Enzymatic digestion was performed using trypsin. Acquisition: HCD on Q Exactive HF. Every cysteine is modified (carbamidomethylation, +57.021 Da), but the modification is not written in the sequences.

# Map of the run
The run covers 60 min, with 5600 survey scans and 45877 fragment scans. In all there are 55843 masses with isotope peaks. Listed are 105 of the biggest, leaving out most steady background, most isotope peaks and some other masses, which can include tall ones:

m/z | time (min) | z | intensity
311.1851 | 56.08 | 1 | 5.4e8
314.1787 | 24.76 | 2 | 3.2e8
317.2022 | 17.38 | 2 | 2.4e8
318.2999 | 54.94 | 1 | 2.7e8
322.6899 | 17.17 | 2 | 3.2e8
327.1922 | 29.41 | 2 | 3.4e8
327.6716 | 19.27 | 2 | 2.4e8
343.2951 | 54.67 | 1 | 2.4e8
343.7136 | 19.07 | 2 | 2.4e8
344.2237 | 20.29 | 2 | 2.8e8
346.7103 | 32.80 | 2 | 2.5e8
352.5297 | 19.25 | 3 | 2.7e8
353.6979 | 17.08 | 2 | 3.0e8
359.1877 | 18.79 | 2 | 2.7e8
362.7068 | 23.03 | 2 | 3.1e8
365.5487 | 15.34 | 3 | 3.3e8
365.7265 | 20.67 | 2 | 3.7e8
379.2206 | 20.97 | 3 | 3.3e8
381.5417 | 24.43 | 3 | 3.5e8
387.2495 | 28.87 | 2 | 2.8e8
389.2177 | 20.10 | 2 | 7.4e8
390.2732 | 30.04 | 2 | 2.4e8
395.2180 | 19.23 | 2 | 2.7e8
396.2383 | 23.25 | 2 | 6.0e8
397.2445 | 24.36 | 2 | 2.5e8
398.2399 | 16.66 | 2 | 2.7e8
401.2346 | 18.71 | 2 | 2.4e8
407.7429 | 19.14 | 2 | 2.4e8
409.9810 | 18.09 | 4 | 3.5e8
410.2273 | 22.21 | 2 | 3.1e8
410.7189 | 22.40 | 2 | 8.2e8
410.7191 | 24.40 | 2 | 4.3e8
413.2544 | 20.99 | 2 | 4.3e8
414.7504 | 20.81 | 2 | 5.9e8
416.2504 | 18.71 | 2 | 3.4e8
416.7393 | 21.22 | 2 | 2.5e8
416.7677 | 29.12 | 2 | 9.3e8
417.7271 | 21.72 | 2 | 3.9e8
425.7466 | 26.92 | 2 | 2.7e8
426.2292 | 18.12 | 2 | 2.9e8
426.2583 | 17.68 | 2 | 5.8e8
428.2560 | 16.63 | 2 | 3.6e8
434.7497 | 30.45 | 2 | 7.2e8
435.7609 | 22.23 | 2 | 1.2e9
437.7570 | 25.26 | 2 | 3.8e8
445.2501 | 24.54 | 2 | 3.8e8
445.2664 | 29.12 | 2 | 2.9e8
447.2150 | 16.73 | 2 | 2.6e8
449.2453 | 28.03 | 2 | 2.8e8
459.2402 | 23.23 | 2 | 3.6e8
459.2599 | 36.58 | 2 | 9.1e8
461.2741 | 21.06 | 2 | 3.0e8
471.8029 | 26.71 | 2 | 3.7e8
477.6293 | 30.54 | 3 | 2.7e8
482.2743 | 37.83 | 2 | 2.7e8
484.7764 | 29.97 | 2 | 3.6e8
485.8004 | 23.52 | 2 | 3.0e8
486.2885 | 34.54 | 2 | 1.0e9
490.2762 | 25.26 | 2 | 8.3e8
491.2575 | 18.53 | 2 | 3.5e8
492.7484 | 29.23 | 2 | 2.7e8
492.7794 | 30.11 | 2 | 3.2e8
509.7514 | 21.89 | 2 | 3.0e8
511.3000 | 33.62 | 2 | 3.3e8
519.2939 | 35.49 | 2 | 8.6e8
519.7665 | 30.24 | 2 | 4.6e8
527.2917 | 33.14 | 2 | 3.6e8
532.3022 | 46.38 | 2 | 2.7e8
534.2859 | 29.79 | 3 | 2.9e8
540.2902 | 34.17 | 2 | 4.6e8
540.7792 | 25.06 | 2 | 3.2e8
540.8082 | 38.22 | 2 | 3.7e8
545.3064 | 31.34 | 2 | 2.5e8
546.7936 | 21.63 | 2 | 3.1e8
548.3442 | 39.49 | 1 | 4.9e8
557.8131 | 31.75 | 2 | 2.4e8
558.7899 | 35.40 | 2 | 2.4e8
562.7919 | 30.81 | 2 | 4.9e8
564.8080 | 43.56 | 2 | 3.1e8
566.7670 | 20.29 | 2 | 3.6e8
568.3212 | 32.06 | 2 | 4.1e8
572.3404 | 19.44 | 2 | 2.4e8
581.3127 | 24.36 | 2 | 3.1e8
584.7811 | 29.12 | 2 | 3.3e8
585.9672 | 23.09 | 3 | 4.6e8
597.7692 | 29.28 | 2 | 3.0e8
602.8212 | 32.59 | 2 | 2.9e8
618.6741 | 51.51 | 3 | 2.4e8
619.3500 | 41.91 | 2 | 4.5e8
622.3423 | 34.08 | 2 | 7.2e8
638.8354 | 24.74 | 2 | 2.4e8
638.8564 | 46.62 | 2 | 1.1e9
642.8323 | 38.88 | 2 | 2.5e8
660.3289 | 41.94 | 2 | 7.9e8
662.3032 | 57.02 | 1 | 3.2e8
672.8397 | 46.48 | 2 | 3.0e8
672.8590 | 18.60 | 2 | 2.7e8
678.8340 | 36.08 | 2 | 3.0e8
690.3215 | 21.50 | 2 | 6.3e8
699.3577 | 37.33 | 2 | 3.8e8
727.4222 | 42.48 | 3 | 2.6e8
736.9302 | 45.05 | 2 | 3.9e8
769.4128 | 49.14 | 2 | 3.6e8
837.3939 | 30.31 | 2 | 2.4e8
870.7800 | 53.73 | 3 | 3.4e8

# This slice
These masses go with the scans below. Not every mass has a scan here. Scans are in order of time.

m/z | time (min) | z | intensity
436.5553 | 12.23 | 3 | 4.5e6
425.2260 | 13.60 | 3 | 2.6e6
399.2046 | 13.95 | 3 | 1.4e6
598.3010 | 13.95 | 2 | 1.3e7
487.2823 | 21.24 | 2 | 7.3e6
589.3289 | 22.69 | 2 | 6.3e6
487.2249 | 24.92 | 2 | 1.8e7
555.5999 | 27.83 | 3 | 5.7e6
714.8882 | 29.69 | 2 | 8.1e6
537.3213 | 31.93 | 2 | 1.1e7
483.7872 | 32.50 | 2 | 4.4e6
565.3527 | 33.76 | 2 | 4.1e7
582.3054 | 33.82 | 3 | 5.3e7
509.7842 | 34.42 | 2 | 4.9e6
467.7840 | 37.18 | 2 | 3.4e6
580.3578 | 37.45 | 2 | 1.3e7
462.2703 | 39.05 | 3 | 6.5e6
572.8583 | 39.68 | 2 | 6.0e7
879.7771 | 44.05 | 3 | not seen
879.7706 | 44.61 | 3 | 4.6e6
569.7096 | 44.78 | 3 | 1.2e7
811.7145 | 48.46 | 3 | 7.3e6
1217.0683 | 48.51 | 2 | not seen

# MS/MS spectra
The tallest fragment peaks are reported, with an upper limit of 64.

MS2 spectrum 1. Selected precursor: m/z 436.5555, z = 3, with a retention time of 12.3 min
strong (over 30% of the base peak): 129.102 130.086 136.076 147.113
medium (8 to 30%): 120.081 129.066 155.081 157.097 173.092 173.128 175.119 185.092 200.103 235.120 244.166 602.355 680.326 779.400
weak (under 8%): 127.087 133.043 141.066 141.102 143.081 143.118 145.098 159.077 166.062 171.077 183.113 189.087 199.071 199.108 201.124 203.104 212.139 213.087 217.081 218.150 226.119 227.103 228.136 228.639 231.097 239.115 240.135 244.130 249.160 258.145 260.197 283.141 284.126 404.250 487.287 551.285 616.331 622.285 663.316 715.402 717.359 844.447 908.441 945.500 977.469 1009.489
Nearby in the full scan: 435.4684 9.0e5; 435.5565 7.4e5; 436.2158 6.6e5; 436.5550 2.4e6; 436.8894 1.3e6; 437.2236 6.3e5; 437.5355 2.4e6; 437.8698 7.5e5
Peak assignments: none made
Rank 1: no peptide assigned

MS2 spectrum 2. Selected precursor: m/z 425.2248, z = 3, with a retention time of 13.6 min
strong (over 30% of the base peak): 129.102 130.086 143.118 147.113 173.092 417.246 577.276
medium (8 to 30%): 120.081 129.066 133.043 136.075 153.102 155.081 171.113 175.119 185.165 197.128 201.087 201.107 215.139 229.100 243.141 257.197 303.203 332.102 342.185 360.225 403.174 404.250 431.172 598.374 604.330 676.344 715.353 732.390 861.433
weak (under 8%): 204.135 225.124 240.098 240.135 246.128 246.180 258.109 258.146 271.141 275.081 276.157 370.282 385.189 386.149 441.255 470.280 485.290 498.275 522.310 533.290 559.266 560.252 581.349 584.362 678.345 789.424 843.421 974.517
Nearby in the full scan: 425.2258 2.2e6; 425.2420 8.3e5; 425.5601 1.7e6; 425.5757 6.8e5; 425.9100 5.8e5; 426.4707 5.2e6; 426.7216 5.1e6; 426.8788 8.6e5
Peak assignments: y1-H2O (129.102), y1-NH3 (130.086), a2 (143.118), y1 (147.113), b2-H2O (153.102), b2 (171.113), y2-H2O (258.146), y2 (276.157), y3 (404.250), y4 (533.290), y5 (604.330), y6 (732.390), y7-H2O (843.421), y7 (861.433), y8 (974.517)
Rank 1: VAEIEQAEKEK
Reliability: almost certain
Probable co-eluting peptide: KKPMLVCGGGVK [z=3] - y2 (246.180), b2 (257.197), y3 (303.203), y4 (360.225), y5 (417.246), b4 (485.290), y6 (577.276), b5 (598.374), y7 (676.344), y8 (789.424)

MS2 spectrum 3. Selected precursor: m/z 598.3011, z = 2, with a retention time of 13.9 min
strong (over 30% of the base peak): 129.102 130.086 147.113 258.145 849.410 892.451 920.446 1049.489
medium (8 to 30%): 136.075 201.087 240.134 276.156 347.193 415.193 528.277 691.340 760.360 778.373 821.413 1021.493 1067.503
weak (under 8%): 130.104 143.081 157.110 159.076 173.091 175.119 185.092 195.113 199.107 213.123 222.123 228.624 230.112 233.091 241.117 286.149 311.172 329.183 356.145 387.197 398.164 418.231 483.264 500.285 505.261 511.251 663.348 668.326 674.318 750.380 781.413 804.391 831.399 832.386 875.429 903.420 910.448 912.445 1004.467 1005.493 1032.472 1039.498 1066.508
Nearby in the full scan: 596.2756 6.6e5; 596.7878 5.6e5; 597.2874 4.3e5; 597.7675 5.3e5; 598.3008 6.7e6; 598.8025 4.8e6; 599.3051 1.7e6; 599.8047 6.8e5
Peak assignments: y1-H2O (129.102), y1-NH3 (130.086), y1-H2O isotope (130.104), imm. Y (136.075), int AA (143.081), y1 (147.113), int SA (159.076), int AE-CO (173.091), int AE (201.087), int SAA (230.112), y2-H2O (258.145), y2 (276.156), b2 (286.149), y3-H2O (329.183), y3 (347.193), a3 (387.197), b3-NH3 (398.164), b3 (415.193), y4 (418.231), a4 (500.285), y5 (505.261), b4-NH3 (511.251), b4 (528.277), a5 (663.348), y6 (668.326), b5-NH3 (674.318), b5 (691.340), a6 (750.380), b6-H2O (760.360), b6 (778.373), y7 (781.413), a7 (821.413), b7-H2O (831.399), b7-NH3 (832.386), b7 (849.410), a8 (892.451), b8-NH3 (903.420), y8 (910.448), b8 (920.446), a9 (1021.493), y9 (1039.498), b9 (1049.489)
Rank 1: REEIYSAAEK
Reliability: almost certain

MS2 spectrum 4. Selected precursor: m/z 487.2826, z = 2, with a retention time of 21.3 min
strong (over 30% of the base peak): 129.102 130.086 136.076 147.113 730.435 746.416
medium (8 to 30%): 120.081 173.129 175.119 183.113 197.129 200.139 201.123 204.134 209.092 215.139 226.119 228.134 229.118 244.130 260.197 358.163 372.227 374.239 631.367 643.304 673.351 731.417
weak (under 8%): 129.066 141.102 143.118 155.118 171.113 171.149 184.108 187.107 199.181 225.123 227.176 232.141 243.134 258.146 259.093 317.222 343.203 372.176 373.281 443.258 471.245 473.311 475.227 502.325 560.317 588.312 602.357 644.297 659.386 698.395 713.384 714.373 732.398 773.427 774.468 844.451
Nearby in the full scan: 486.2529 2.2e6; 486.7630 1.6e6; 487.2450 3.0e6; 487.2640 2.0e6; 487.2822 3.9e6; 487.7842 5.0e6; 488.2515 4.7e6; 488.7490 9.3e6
Peak assignments: y1-H2O (129.102), y1-NH3 (130.086), y1 (147.113), b2-H2O (226.119), b2 (244.130), y2 (260.197), b3 (343.203), int VEE (358.163), int EEL (372.176), y3 (373.281), int VEEL (471.245), y4 (502.325), y5 (631.367), b6 (714.373), y6 (730.435)
Rank 1: DKVEELLK
Reliability: almost certain

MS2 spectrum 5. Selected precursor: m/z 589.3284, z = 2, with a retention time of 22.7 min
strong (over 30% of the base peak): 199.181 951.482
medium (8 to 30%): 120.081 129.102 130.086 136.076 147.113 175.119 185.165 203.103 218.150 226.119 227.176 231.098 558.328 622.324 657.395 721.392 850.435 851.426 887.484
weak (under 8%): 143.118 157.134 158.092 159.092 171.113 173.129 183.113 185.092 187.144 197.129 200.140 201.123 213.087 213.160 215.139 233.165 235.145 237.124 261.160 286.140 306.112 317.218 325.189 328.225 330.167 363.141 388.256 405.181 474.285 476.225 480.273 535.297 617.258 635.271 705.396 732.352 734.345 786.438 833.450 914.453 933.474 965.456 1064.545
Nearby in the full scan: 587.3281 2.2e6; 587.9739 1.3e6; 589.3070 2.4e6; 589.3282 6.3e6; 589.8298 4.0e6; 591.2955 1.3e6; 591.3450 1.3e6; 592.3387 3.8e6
Peak assignments: y1-H2O (129.102), y1-NH3 (130.086), int AV-CO (143.118), y1 (147.113), int AV (171.113), int IT-CO (187.144), int IT-H2O (197.129), a2 (199.181), y2-H2O (200.140), y2-NH3 (201.123), int TE-CO (203.103), int TE-H2O (213.087), int IT (215.139), y2 (218.150), b2 (227.176), int TE (231.098), int SM(ox)A (306.112), y3 (317.218), b3 (328.225), int TEV (330.167), y4 (388.256), int VSM(ox)A (405.181), y5 (535.297), y6-CH4SO (558.328), y6 (622.324), y7-CH4SO (657.395), y7 (721.392), y8-CH4SO (786.438), y8 (850.435), y9-CH4SO (887.484), y9-H2O (933.474), y9 (951.482)
Rank 1: LITEVSM(ox)AVAK
Reliability: almost certain

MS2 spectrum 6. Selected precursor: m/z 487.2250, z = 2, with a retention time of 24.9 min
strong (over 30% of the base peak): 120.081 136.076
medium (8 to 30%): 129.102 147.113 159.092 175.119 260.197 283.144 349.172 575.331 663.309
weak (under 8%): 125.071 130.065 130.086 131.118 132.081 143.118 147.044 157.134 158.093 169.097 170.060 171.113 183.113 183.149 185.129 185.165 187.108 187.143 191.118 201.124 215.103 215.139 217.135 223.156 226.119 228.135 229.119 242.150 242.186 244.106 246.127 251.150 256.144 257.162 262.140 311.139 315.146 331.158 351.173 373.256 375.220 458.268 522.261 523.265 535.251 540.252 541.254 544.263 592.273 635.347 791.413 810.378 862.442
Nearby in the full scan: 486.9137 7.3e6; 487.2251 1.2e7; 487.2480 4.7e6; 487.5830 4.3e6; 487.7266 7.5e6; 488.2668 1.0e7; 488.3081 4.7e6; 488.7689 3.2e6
Peak assignments: imm. F (120.081), y1-H2O (129.102), y1-NH3 (130.086), imm. Y (136.076), y1 (147.113), imm. W (159.092), int GW (244.106), y2 (262.140), a2 (283.144), b2 (311.139), int AGW (315.146), y3-H2O (331.158), y3 (349.172), y4 (535.251), y5 (592.273), y6 (663.309), y7 (810.378)
Rank 1: YFAGWSDK
Reliability: almost certain

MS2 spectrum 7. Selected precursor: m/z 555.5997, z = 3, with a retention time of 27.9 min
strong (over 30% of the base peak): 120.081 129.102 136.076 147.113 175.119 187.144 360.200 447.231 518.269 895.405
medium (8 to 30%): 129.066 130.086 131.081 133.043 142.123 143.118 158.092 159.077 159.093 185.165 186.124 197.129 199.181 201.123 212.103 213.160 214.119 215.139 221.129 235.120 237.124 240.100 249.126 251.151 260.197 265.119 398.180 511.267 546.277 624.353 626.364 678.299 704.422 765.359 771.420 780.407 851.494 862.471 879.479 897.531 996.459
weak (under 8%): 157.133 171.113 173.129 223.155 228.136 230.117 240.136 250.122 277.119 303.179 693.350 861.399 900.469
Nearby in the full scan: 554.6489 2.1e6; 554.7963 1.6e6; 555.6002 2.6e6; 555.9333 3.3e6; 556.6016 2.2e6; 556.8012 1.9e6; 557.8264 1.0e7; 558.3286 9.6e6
Peak assignments: imm. F (120.081), imm. C(cam) (133.043), imm. Y (136.076), y1-NH3 (158.092), y1 (175.119), y3 (303.179), y4 (360.200), b3 (398.180), y5 (447.231), b4 (511.267), y6 (518.269), b5 (624.353), y7 (678.299), b6 (771.420), b7 (900.469)
Rank 1: YPHILFESCASGGAR
Reliability: almost certain

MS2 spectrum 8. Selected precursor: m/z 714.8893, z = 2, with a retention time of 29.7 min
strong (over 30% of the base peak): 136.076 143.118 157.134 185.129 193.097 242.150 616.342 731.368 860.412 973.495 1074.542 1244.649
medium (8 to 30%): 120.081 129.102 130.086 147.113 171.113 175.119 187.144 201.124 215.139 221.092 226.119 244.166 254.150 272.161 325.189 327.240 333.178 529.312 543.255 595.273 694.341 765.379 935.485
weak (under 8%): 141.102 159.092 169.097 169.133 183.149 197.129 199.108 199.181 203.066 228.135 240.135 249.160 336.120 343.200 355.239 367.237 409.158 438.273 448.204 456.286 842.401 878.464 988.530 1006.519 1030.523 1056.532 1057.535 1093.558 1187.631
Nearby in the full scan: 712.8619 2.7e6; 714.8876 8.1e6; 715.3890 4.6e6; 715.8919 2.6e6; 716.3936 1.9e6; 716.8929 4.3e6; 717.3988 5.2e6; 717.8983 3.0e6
Peak assignments: int IG-CO (143.118), a2 (157.134), int IG (171.113), y1 (175.119), b2 (185.129), int IT-CO (187.144), int IT-H2O (197.129), int PT (199.108), int DS (203.066), int IT (215.139), b3 (242.150), int GIT-H2O (254.150), int GIT (272.161), b5-H2O (438.273), b5 (456.286), y5 (529.312), y6 (616.342), y7 (731.368), y8-H2O (842.401), y8 (860.412), y9 (973.495), y10-H2O (1056.532), y10-H2O isotope (1057.535), y10 (1074.542), y11 (1187.631), y12 (1244.649)
Rank 1: AIGITLEDSPTGVR
Reliability: almost certain
Probable co-eluting peptide: GYDSAGIAVFDGEK [z=2] - y1 (147.113), b2 (221.092), y3 (333.178), b3 (336.120), y4 (448.204), y5 (595.273), y6 (694.341), y7 (765.379), y8 (878.464), y9 (935.485), y10 (1006.519), y11 (1093.558)

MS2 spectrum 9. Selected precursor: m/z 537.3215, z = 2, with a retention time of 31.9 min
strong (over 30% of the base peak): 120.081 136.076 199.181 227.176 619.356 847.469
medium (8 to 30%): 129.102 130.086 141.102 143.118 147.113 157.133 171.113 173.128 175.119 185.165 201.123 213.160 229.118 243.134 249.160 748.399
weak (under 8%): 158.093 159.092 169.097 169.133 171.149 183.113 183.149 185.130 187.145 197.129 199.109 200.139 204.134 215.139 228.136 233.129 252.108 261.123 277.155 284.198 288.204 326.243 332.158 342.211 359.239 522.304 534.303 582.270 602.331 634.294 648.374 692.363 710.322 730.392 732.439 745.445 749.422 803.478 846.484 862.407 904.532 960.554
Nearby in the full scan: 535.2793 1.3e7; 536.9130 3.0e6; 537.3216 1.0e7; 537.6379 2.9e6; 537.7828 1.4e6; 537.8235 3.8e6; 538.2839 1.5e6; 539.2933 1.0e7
Peak assignments: none made
Rank 1: not identified

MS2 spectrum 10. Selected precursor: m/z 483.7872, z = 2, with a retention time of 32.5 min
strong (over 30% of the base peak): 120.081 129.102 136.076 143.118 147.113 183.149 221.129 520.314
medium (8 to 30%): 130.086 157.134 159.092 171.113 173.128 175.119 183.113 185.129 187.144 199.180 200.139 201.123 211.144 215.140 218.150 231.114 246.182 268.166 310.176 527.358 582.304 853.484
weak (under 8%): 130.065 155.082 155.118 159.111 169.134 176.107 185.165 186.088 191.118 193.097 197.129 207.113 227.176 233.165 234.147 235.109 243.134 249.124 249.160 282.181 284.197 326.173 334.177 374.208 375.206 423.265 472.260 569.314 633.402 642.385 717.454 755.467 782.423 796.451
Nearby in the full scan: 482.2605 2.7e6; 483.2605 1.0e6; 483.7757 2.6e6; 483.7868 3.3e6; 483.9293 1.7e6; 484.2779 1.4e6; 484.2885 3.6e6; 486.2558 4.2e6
Peak assignments: y1-H2O (129.102), y1-NH3 (130.086), imm. Y (136.076), a2 (143.118), y1 (147.113), b2 (171.113), y2 (310.176), b3 (334.177), int YLP (374.208), y3 (423.265), y4 (520.314), y5 (633.402), y7 (853.484)
Rank 1: IGYLPLYK
Reliability: almost certain

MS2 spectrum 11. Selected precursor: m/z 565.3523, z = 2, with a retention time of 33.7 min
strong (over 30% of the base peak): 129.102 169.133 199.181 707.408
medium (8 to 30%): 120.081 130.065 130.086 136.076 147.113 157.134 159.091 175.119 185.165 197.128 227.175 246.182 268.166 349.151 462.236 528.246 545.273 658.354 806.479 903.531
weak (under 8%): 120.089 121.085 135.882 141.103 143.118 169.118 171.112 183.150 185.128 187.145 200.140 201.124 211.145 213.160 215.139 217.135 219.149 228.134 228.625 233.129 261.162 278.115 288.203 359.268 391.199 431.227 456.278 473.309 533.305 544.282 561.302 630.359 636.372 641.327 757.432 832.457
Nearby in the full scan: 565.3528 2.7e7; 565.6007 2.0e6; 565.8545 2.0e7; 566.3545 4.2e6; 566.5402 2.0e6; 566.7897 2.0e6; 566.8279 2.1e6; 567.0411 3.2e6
Peak assignments: y1-H2O (129.102), y1-NH3 (130.086), imm. Y (136.076), int VA-CO (143.118), y1 (147.113), int PV-CO (169.133), int VA (171.112), int LP-CO (183.150), int LV-CO (185.165), int PV (197.128), a2 (199.181), int NL-CO (200.140), int LP (211.145), int LV (213.160), b2 (227.175), int NL (228.134), y2 (246.182), int PVA (268.166), int YN (278.115), int AYN (349.151), y3 (359.268), int YNL (391.199), int PVAY (431.227), y4-NH3 (456.278), int AYNL (462.236), y4 (473.309), int PVAYN (545.273), y5 (636.372), int PVAYNL (658.354), y6 (707.408), y7 (806.479), y8 (903.531)
Rank 1: ILPVAYNLVK
Reliability: almost certain

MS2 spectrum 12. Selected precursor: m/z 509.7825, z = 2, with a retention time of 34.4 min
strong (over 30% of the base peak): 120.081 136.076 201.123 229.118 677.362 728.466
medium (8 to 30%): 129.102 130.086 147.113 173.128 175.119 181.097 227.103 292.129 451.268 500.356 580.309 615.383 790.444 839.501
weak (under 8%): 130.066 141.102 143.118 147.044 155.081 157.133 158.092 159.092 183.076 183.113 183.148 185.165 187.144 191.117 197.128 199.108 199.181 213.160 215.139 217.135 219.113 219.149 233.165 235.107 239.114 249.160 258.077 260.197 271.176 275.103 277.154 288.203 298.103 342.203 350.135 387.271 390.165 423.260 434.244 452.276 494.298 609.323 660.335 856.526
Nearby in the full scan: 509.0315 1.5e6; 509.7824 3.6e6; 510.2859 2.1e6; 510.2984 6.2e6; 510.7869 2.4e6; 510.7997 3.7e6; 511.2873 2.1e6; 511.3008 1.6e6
Peak assignments: imm. Y (136.076), y1-NH3 (158.092), y1 (175.119), int PE-CO (199.108), a2 (201.123), int PE (227.103), b2 (229.118), int YL-CO (249.160), y2-NH3 (271.176), int YL (277.154), y2 (288.203), b3 (342.203), int PEY (390.165), y3-NH3 (434.244), y3 (451.268), y4 (580.309), y5-NH3 (660.335), y5 (677.362), y6 (790.444)
Rank 1: DLLPEYLR
Reliability: almost certain

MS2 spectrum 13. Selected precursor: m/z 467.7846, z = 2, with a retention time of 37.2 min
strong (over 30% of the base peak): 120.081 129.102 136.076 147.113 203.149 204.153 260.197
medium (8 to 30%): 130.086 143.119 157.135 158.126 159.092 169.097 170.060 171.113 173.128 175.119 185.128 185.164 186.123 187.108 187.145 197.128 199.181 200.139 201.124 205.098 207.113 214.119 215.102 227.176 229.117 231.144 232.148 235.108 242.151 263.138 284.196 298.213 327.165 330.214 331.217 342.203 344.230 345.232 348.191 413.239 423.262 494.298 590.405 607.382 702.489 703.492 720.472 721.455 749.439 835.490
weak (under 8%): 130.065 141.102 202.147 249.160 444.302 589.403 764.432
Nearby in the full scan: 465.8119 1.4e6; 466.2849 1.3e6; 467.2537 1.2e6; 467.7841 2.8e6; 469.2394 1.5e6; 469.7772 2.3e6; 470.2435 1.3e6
Peak assignments: y1-H2O (129.102), y1-NH3 (130.086), imm. Y (136.076), y1 (147.113), a2 (187.108), b2 (215.102), y2 (260.197), int LIA (298.213), int DLI (342.203), int IAY (348.191), int DLIA (413.239), y3 (423.262), y4 (494.298), y5 (607.382), y6 (720.472), y7 (835.490)
Rank 1: VDLIAYLK
Reliability: almost certain

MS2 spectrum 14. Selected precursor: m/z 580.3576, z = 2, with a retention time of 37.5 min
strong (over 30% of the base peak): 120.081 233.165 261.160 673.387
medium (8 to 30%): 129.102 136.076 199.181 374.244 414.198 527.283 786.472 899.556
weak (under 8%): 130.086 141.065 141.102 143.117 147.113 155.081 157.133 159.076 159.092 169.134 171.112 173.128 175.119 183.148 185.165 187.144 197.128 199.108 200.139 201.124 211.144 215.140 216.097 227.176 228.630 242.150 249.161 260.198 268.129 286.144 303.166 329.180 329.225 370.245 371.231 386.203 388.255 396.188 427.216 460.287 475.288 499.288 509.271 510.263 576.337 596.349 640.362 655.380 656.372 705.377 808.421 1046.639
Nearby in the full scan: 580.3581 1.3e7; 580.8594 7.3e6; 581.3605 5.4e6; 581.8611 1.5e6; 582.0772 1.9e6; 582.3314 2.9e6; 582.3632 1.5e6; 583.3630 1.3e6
Peak assignments: imm. F (120.081), y1-H2O (129.102), y1-NH3 (130.086), y1 (147.113), int PT-CO (171.112), int LP-CO (183.148), int PT (199.108), int LL-CO (199.181), int LP (211.144), int SQ (216.097), int LL (227.176), a2 (233.165), int QI (242.150), y2 (260.198), b2 (261.160), int SQI (329.180), y3-H2O (370.245), y3-NH3 (371.231), b3 (374.244), y3 (388.255), int PTSQ (414.198), y4 (475.288), int PTSQI (527.283), y5 (576.337), y6-H2O (655.380), y6 (673.387), y7 (786.472), y8 (899.556)
Rank 1: LFLLPTSQIK
Reliability: almost certain

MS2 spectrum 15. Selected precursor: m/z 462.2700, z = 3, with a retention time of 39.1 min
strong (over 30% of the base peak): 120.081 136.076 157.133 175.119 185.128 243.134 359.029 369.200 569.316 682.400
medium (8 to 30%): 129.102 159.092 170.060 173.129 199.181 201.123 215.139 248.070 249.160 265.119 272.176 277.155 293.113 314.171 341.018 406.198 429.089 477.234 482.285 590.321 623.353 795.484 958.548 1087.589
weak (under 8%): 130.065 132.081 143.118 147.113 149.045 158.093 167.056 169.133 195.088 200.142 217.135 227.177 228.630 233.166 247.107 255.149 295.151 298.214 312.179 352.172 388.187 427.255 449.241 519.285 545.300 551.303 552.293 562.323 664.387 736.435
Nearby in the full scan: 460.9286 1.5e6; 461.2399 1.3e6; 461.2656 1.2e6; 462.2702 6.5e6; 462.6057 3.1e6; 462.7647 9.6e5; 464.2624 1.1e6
Peak assignments: imm. Y (136.076), a2 (157.133), y1-NH3 (158.093), int IS-CO (173.129), y1 (175.119), b2 (185.128), int GH (195.088), int LI-CO (199.181), int IS (201.123), int LE-CO (215.139), int LI (227.177), int LE (243.134), int YL-CO (249.160), int EY-CO (265.119), int YL (277.155), int EY (293.113), y2-NH3 (295.151), b3 (298.214), y2 (312.179), int ALE (314.171), y3-NH3 (352.172), y3 (369.200), int LEY-H2O (388.187), int LEY (406.198), b4 (427.255), int ALEY (477.234), y4 (482.285), int LEYL (519.285), y5-H2O (551.303), y5-NH3 (552.293), a5 (562.323), y5 (569.316), b5 (590.321), y6-H2O (664.387), y6 (682.400), y7 (795.484), y8 (958.548), y9 (1087.589)
Rank 1: IALEYLISLGHR
Reliability: almost certain

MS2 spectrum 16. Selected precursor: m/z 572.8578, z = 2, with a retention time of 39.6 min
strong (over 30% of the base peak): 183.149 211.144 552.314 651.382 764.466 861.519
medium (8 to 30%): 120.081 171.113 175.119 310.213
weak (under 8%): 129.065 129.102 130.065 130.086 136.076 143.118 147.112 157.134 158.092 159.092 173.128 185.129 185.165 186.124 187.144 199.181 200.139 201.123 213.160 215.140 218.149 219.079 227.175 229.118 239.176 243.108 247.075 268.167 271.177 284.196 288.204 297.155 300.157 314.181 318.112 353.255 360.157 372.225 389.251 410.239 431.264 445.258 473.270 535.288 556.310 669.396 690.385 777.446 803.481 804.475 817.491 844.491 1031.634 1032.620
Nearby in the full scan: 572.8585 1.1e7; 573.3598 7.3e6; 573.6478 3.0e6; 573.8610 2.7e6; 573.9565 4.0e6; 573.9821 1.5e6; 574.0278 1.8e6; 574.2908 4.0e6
Peak assignments: imm. Y (136.076), a2 (143.118), y1-NH3 (158.092), b2 (171.113), y1 (175.119), int IP-CO (183.149), int LV-CO (185.165), int TI-CO (187.144), int IP (211.144), int LV (213.160), int TI (215.140), int GIP (268.167), y2-NH3 (271.177), b3 (284.196), y2 (288.204), int PLV (310.213), y3-NH3 (372.225), y3 (389.251), y7++ (431.264), y4-NH3 (535.288), y4 (552.314), y5 (651.382), y6 (764.466), y7-NH3 (844.491), y7 (861.519), y9 (1031.634)
Rank 1: LGIPLVYTIR
Reliability: almost certain

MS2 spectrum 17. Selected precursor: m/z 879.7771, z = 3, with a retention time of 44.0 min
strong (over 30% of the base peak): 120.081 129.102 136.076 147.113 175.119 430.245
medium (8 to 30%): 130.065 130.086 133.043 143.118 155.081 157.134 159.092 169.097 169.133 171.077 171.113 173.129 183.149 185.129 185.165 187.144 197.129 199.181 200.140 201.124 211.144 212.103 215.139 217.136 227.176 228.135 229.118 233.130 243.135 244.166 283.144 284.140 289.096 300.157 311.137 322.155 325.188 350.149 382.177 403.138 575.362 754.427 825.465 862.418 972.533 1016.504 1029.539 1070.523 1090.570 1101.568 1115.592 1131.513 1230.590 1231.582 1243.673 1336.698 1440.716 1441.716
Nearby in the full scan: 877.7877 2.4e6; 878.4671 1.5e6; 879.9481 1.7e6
Peak assignments: imm. F (120.081), y1-H2O (129.102), y1-NH3 (130.086), imm. Y (136.076), a2 (143.118), y1 (147.113), imm. W (159.092), b2 (171.113), a3 (200.140), b3 (228.135), int PNL (325.188), y3 (430.245), y6 (754.427), y7 (825.465), y8 (972.533), y9 (1101.568)
Rank 1: GIGVGAPNGNYYTGTIEFAPNLPWK picked at isotope +1
Reliability: highly likely

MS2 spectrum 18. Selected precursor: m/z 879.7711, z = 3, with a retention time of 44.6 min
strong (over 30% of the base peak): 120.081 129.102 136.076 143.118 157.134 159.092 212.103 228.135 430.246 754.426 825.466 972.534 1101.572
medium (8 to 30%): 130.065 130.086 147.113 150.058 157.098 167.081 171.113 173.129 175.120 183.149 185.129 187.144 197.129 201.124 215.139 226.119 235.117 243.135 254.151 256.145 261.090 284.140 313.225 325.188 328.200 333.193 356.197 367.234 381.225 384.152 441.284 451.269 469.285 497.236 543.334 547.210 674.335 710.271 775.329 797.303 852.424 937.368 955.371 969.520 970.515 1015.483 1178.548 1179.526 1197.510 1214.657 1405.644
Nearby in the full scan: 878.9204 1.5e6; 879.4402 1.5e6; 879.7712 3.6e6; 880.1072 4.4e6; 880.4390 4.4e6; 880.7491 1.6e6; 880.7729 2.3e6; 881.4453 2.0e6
Peak assignments: imm. F (120.081), y1-H2O (129.102), y1-NH3 (130.086), imm. Y (136.076), a2 (143.118), y1 (147.113), int GV (157.098), imm. W (159.092), b2 (171.113), int TI-CO (187.144), int TI-H2O (197.129), int PN (212.103), int TI (215.139), int GAP (226.119), b3 (228.135), int IE (243.135), int PW-CO (256.145), int PW (284.140), int PNL (325.188), y2 (333.193), int PN(deam)GN (384.152), y3 (430.246), y4 (543.334), y6 (754.426), y7 (825.466), y8 (972.534), y9 (1101.572), y10 (1214.657), b15-H2O (1405.644)
Rank 1: GIGVGAPN(deam)GNYYTGTIEFAPNLPWK
Reliability: more likely than not
Competing matches: GIGVGAPNGN(deam)YYTGTIEFAPNLPWK, less likely

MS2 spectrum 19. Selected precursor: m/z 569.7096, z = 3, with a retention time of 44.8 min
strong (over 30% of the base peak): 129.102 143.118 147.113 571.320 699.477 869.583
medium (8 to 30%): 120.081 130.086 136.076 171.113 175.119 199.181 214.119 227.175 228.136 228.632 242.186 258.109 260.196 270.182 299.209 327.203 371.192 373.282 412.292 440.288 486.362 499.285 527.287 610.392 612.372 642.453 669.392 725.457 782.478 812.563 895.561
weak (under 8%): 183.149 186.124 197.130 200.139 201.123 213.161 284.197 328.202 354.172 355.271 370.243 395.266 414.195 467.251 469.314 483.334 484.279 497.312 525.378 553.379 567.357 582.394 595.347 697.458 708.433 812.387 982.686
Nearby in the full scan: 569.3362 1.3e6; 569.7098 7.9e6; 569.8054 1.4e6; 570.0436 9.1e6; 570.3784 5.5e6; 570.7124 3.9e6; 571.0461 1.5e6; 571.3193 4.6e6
Peak assignments: y1-H2O (129.102), y1-NH3 (130.086), y1 (147.113), int GGV (214.119), int GIG (228.136), b2 (242.186), y2 (260.196), int GVL (270.182), int LLG (284.197), int IGGV (327.203), y3-H2O (355.271), b3 (370.243), int QEI (371.192), y3 (373.282), int QEIL (484.279), y4 (486.362), b4 (499.285), b5-NH3 (595.347), b5 (612.372), y6 (642.453), a6 (697.458), y7 (699.477), b6-NH3 (708.433), b6 (725.457), y8 (812.563), y9 (869.583), b8 (895.561)
Rank 1: LKQEILLGIGGVLLLK
Reliability: almost certain

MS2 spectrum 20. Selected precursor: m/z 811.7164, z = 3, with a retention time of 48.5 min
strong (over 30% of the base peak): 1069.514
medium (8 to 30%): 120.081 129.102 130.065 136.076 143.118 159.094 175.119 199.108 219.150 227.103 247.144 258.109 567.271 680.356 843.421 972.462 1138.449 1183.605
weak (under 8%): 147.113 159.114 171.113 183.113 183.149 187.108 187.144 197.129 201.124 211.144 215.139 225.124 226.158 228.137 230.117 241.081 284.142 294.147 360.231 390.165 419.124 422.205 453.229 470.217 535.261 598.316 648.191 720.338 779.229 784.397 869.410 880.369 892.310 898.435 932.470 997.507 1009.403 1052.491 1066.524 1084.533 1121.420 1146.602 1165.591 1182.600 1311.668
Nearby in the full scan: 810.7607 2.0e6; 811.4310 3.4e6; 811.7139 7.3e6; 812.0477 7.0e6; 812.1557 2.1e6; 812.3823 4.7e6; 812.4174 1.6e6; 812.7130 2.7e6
Peak assignments: imm. F (120.081), imm. Y (136.076), y1 (175.119), int IP-CO (183.149), int PE-CO (199.108), int IP (211.144), a2 (219.150), int PE (227.103), b2 (247.144), y4++ (284.142), b3 (360.231), int PEY (390.165), int CEE (419.124), y3 (453.229), y8++ (535.261), y4 (567.271), y5 (680.356), b6 (720.338), y6 (843.421), b7 (880.369), y7 (972.462), b8 (1009.403), y8-NH3 (1052.491), y8 (1069.514), b9-NH3 (1121.420), b9 (1138.449), y9 (1182.600)
Rank 1: VFIMDNCEELIPEYLNFMR
Reliability: almost certain

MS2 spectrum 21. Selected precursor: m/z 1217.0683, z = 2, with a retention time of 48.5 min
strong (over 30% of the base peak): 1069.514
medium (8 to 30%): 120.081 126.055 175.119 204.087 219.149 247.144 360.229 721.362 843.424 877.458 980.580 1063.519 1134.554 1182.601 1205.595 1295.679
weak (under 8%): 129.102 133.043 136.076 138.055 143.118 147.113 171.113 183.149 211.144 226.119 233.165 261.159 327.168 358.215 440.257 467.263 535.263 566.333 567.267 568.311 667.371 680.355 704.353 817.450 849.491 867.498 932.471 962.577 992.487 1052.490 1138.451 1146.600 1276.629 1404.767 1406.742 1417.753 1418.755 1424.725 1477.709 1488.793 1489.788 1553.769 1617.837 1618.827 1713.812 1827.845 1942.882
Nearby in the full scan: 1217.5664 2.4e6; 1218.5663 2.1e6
The same neutral mass as scan 20, in a different charge state and at about the same time. Shared peaks include that scan's b3, b9, y1, y4, y5, y6, y8 and y9.
Peak assignments: imm. F (120.081), imm. C(cam) (133.043), imm. Y (136.076), y1 (175.119), int IP-CO (183.149), int IP (211.144), a2 (219.149), int FI-CO (233.165), b2 (247.144), int FI (261.159), b3 (360.229), y4 (567.267), y5 (680.355), y11-NH3++ (704.353), y6 (843.424), y8-NH3 (1052.490), y8 (1069.514), b9 (1138.451), y9 (1182.601), y10 (1295.679), y11 (1424.725), y12 (1553.769), y13 (1713.812), y14 (1827.845), y15 (1942.882)
Rank 1: VFIMDNCEELIPEYLNFMR
Reliability: almost certain

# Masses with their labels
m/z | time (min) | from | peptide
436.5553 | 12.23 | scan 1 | unknown
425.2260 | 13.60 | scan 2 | VAEIEQAEKEK
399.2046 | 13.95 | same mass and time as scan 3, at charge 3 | REEIYSAAEK
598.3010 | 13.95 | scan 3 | REEIYSAAEK
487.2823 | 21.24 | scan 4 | DKVEELLK
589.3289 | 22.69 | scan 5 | LITEVSM(ox)AVAK
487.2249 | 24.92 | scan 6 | YFAGWSDK
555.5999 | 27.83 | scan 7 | YPHILFESCASGGAR
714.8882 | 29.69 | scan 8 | AIGITLEDSPTGVR
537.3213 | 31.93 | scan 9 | unknown
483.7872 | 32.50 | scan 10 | IGYLPLYK
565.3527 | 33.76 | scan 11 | ILPVAYNLVK
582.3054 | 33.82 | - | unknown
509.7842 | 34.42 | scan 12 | DLLPEYLR
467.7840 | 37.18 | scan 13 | VDLIAYLK
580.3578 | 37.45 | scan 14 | LFLLPTSQIK
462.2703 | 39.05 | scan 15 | IALEYLISLGHR
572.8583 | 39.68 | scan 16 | LGIPLVYTIR
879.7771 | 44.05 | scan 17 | GIGVGAPNGNYYTGTIEFAPNLPWK picked at isotope +1
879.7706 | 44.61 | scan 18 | GIGVGAPN(deam)GNYYTGTIEFAPNLPWK (uncertain)
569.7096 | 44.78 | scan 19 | LKQEILLGIGGVLLLK
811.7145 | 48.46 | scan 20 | VFIMDNCEELIPEYLNFMR
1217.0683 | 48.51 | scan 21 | VFIMDNCEELIPEYLNFMR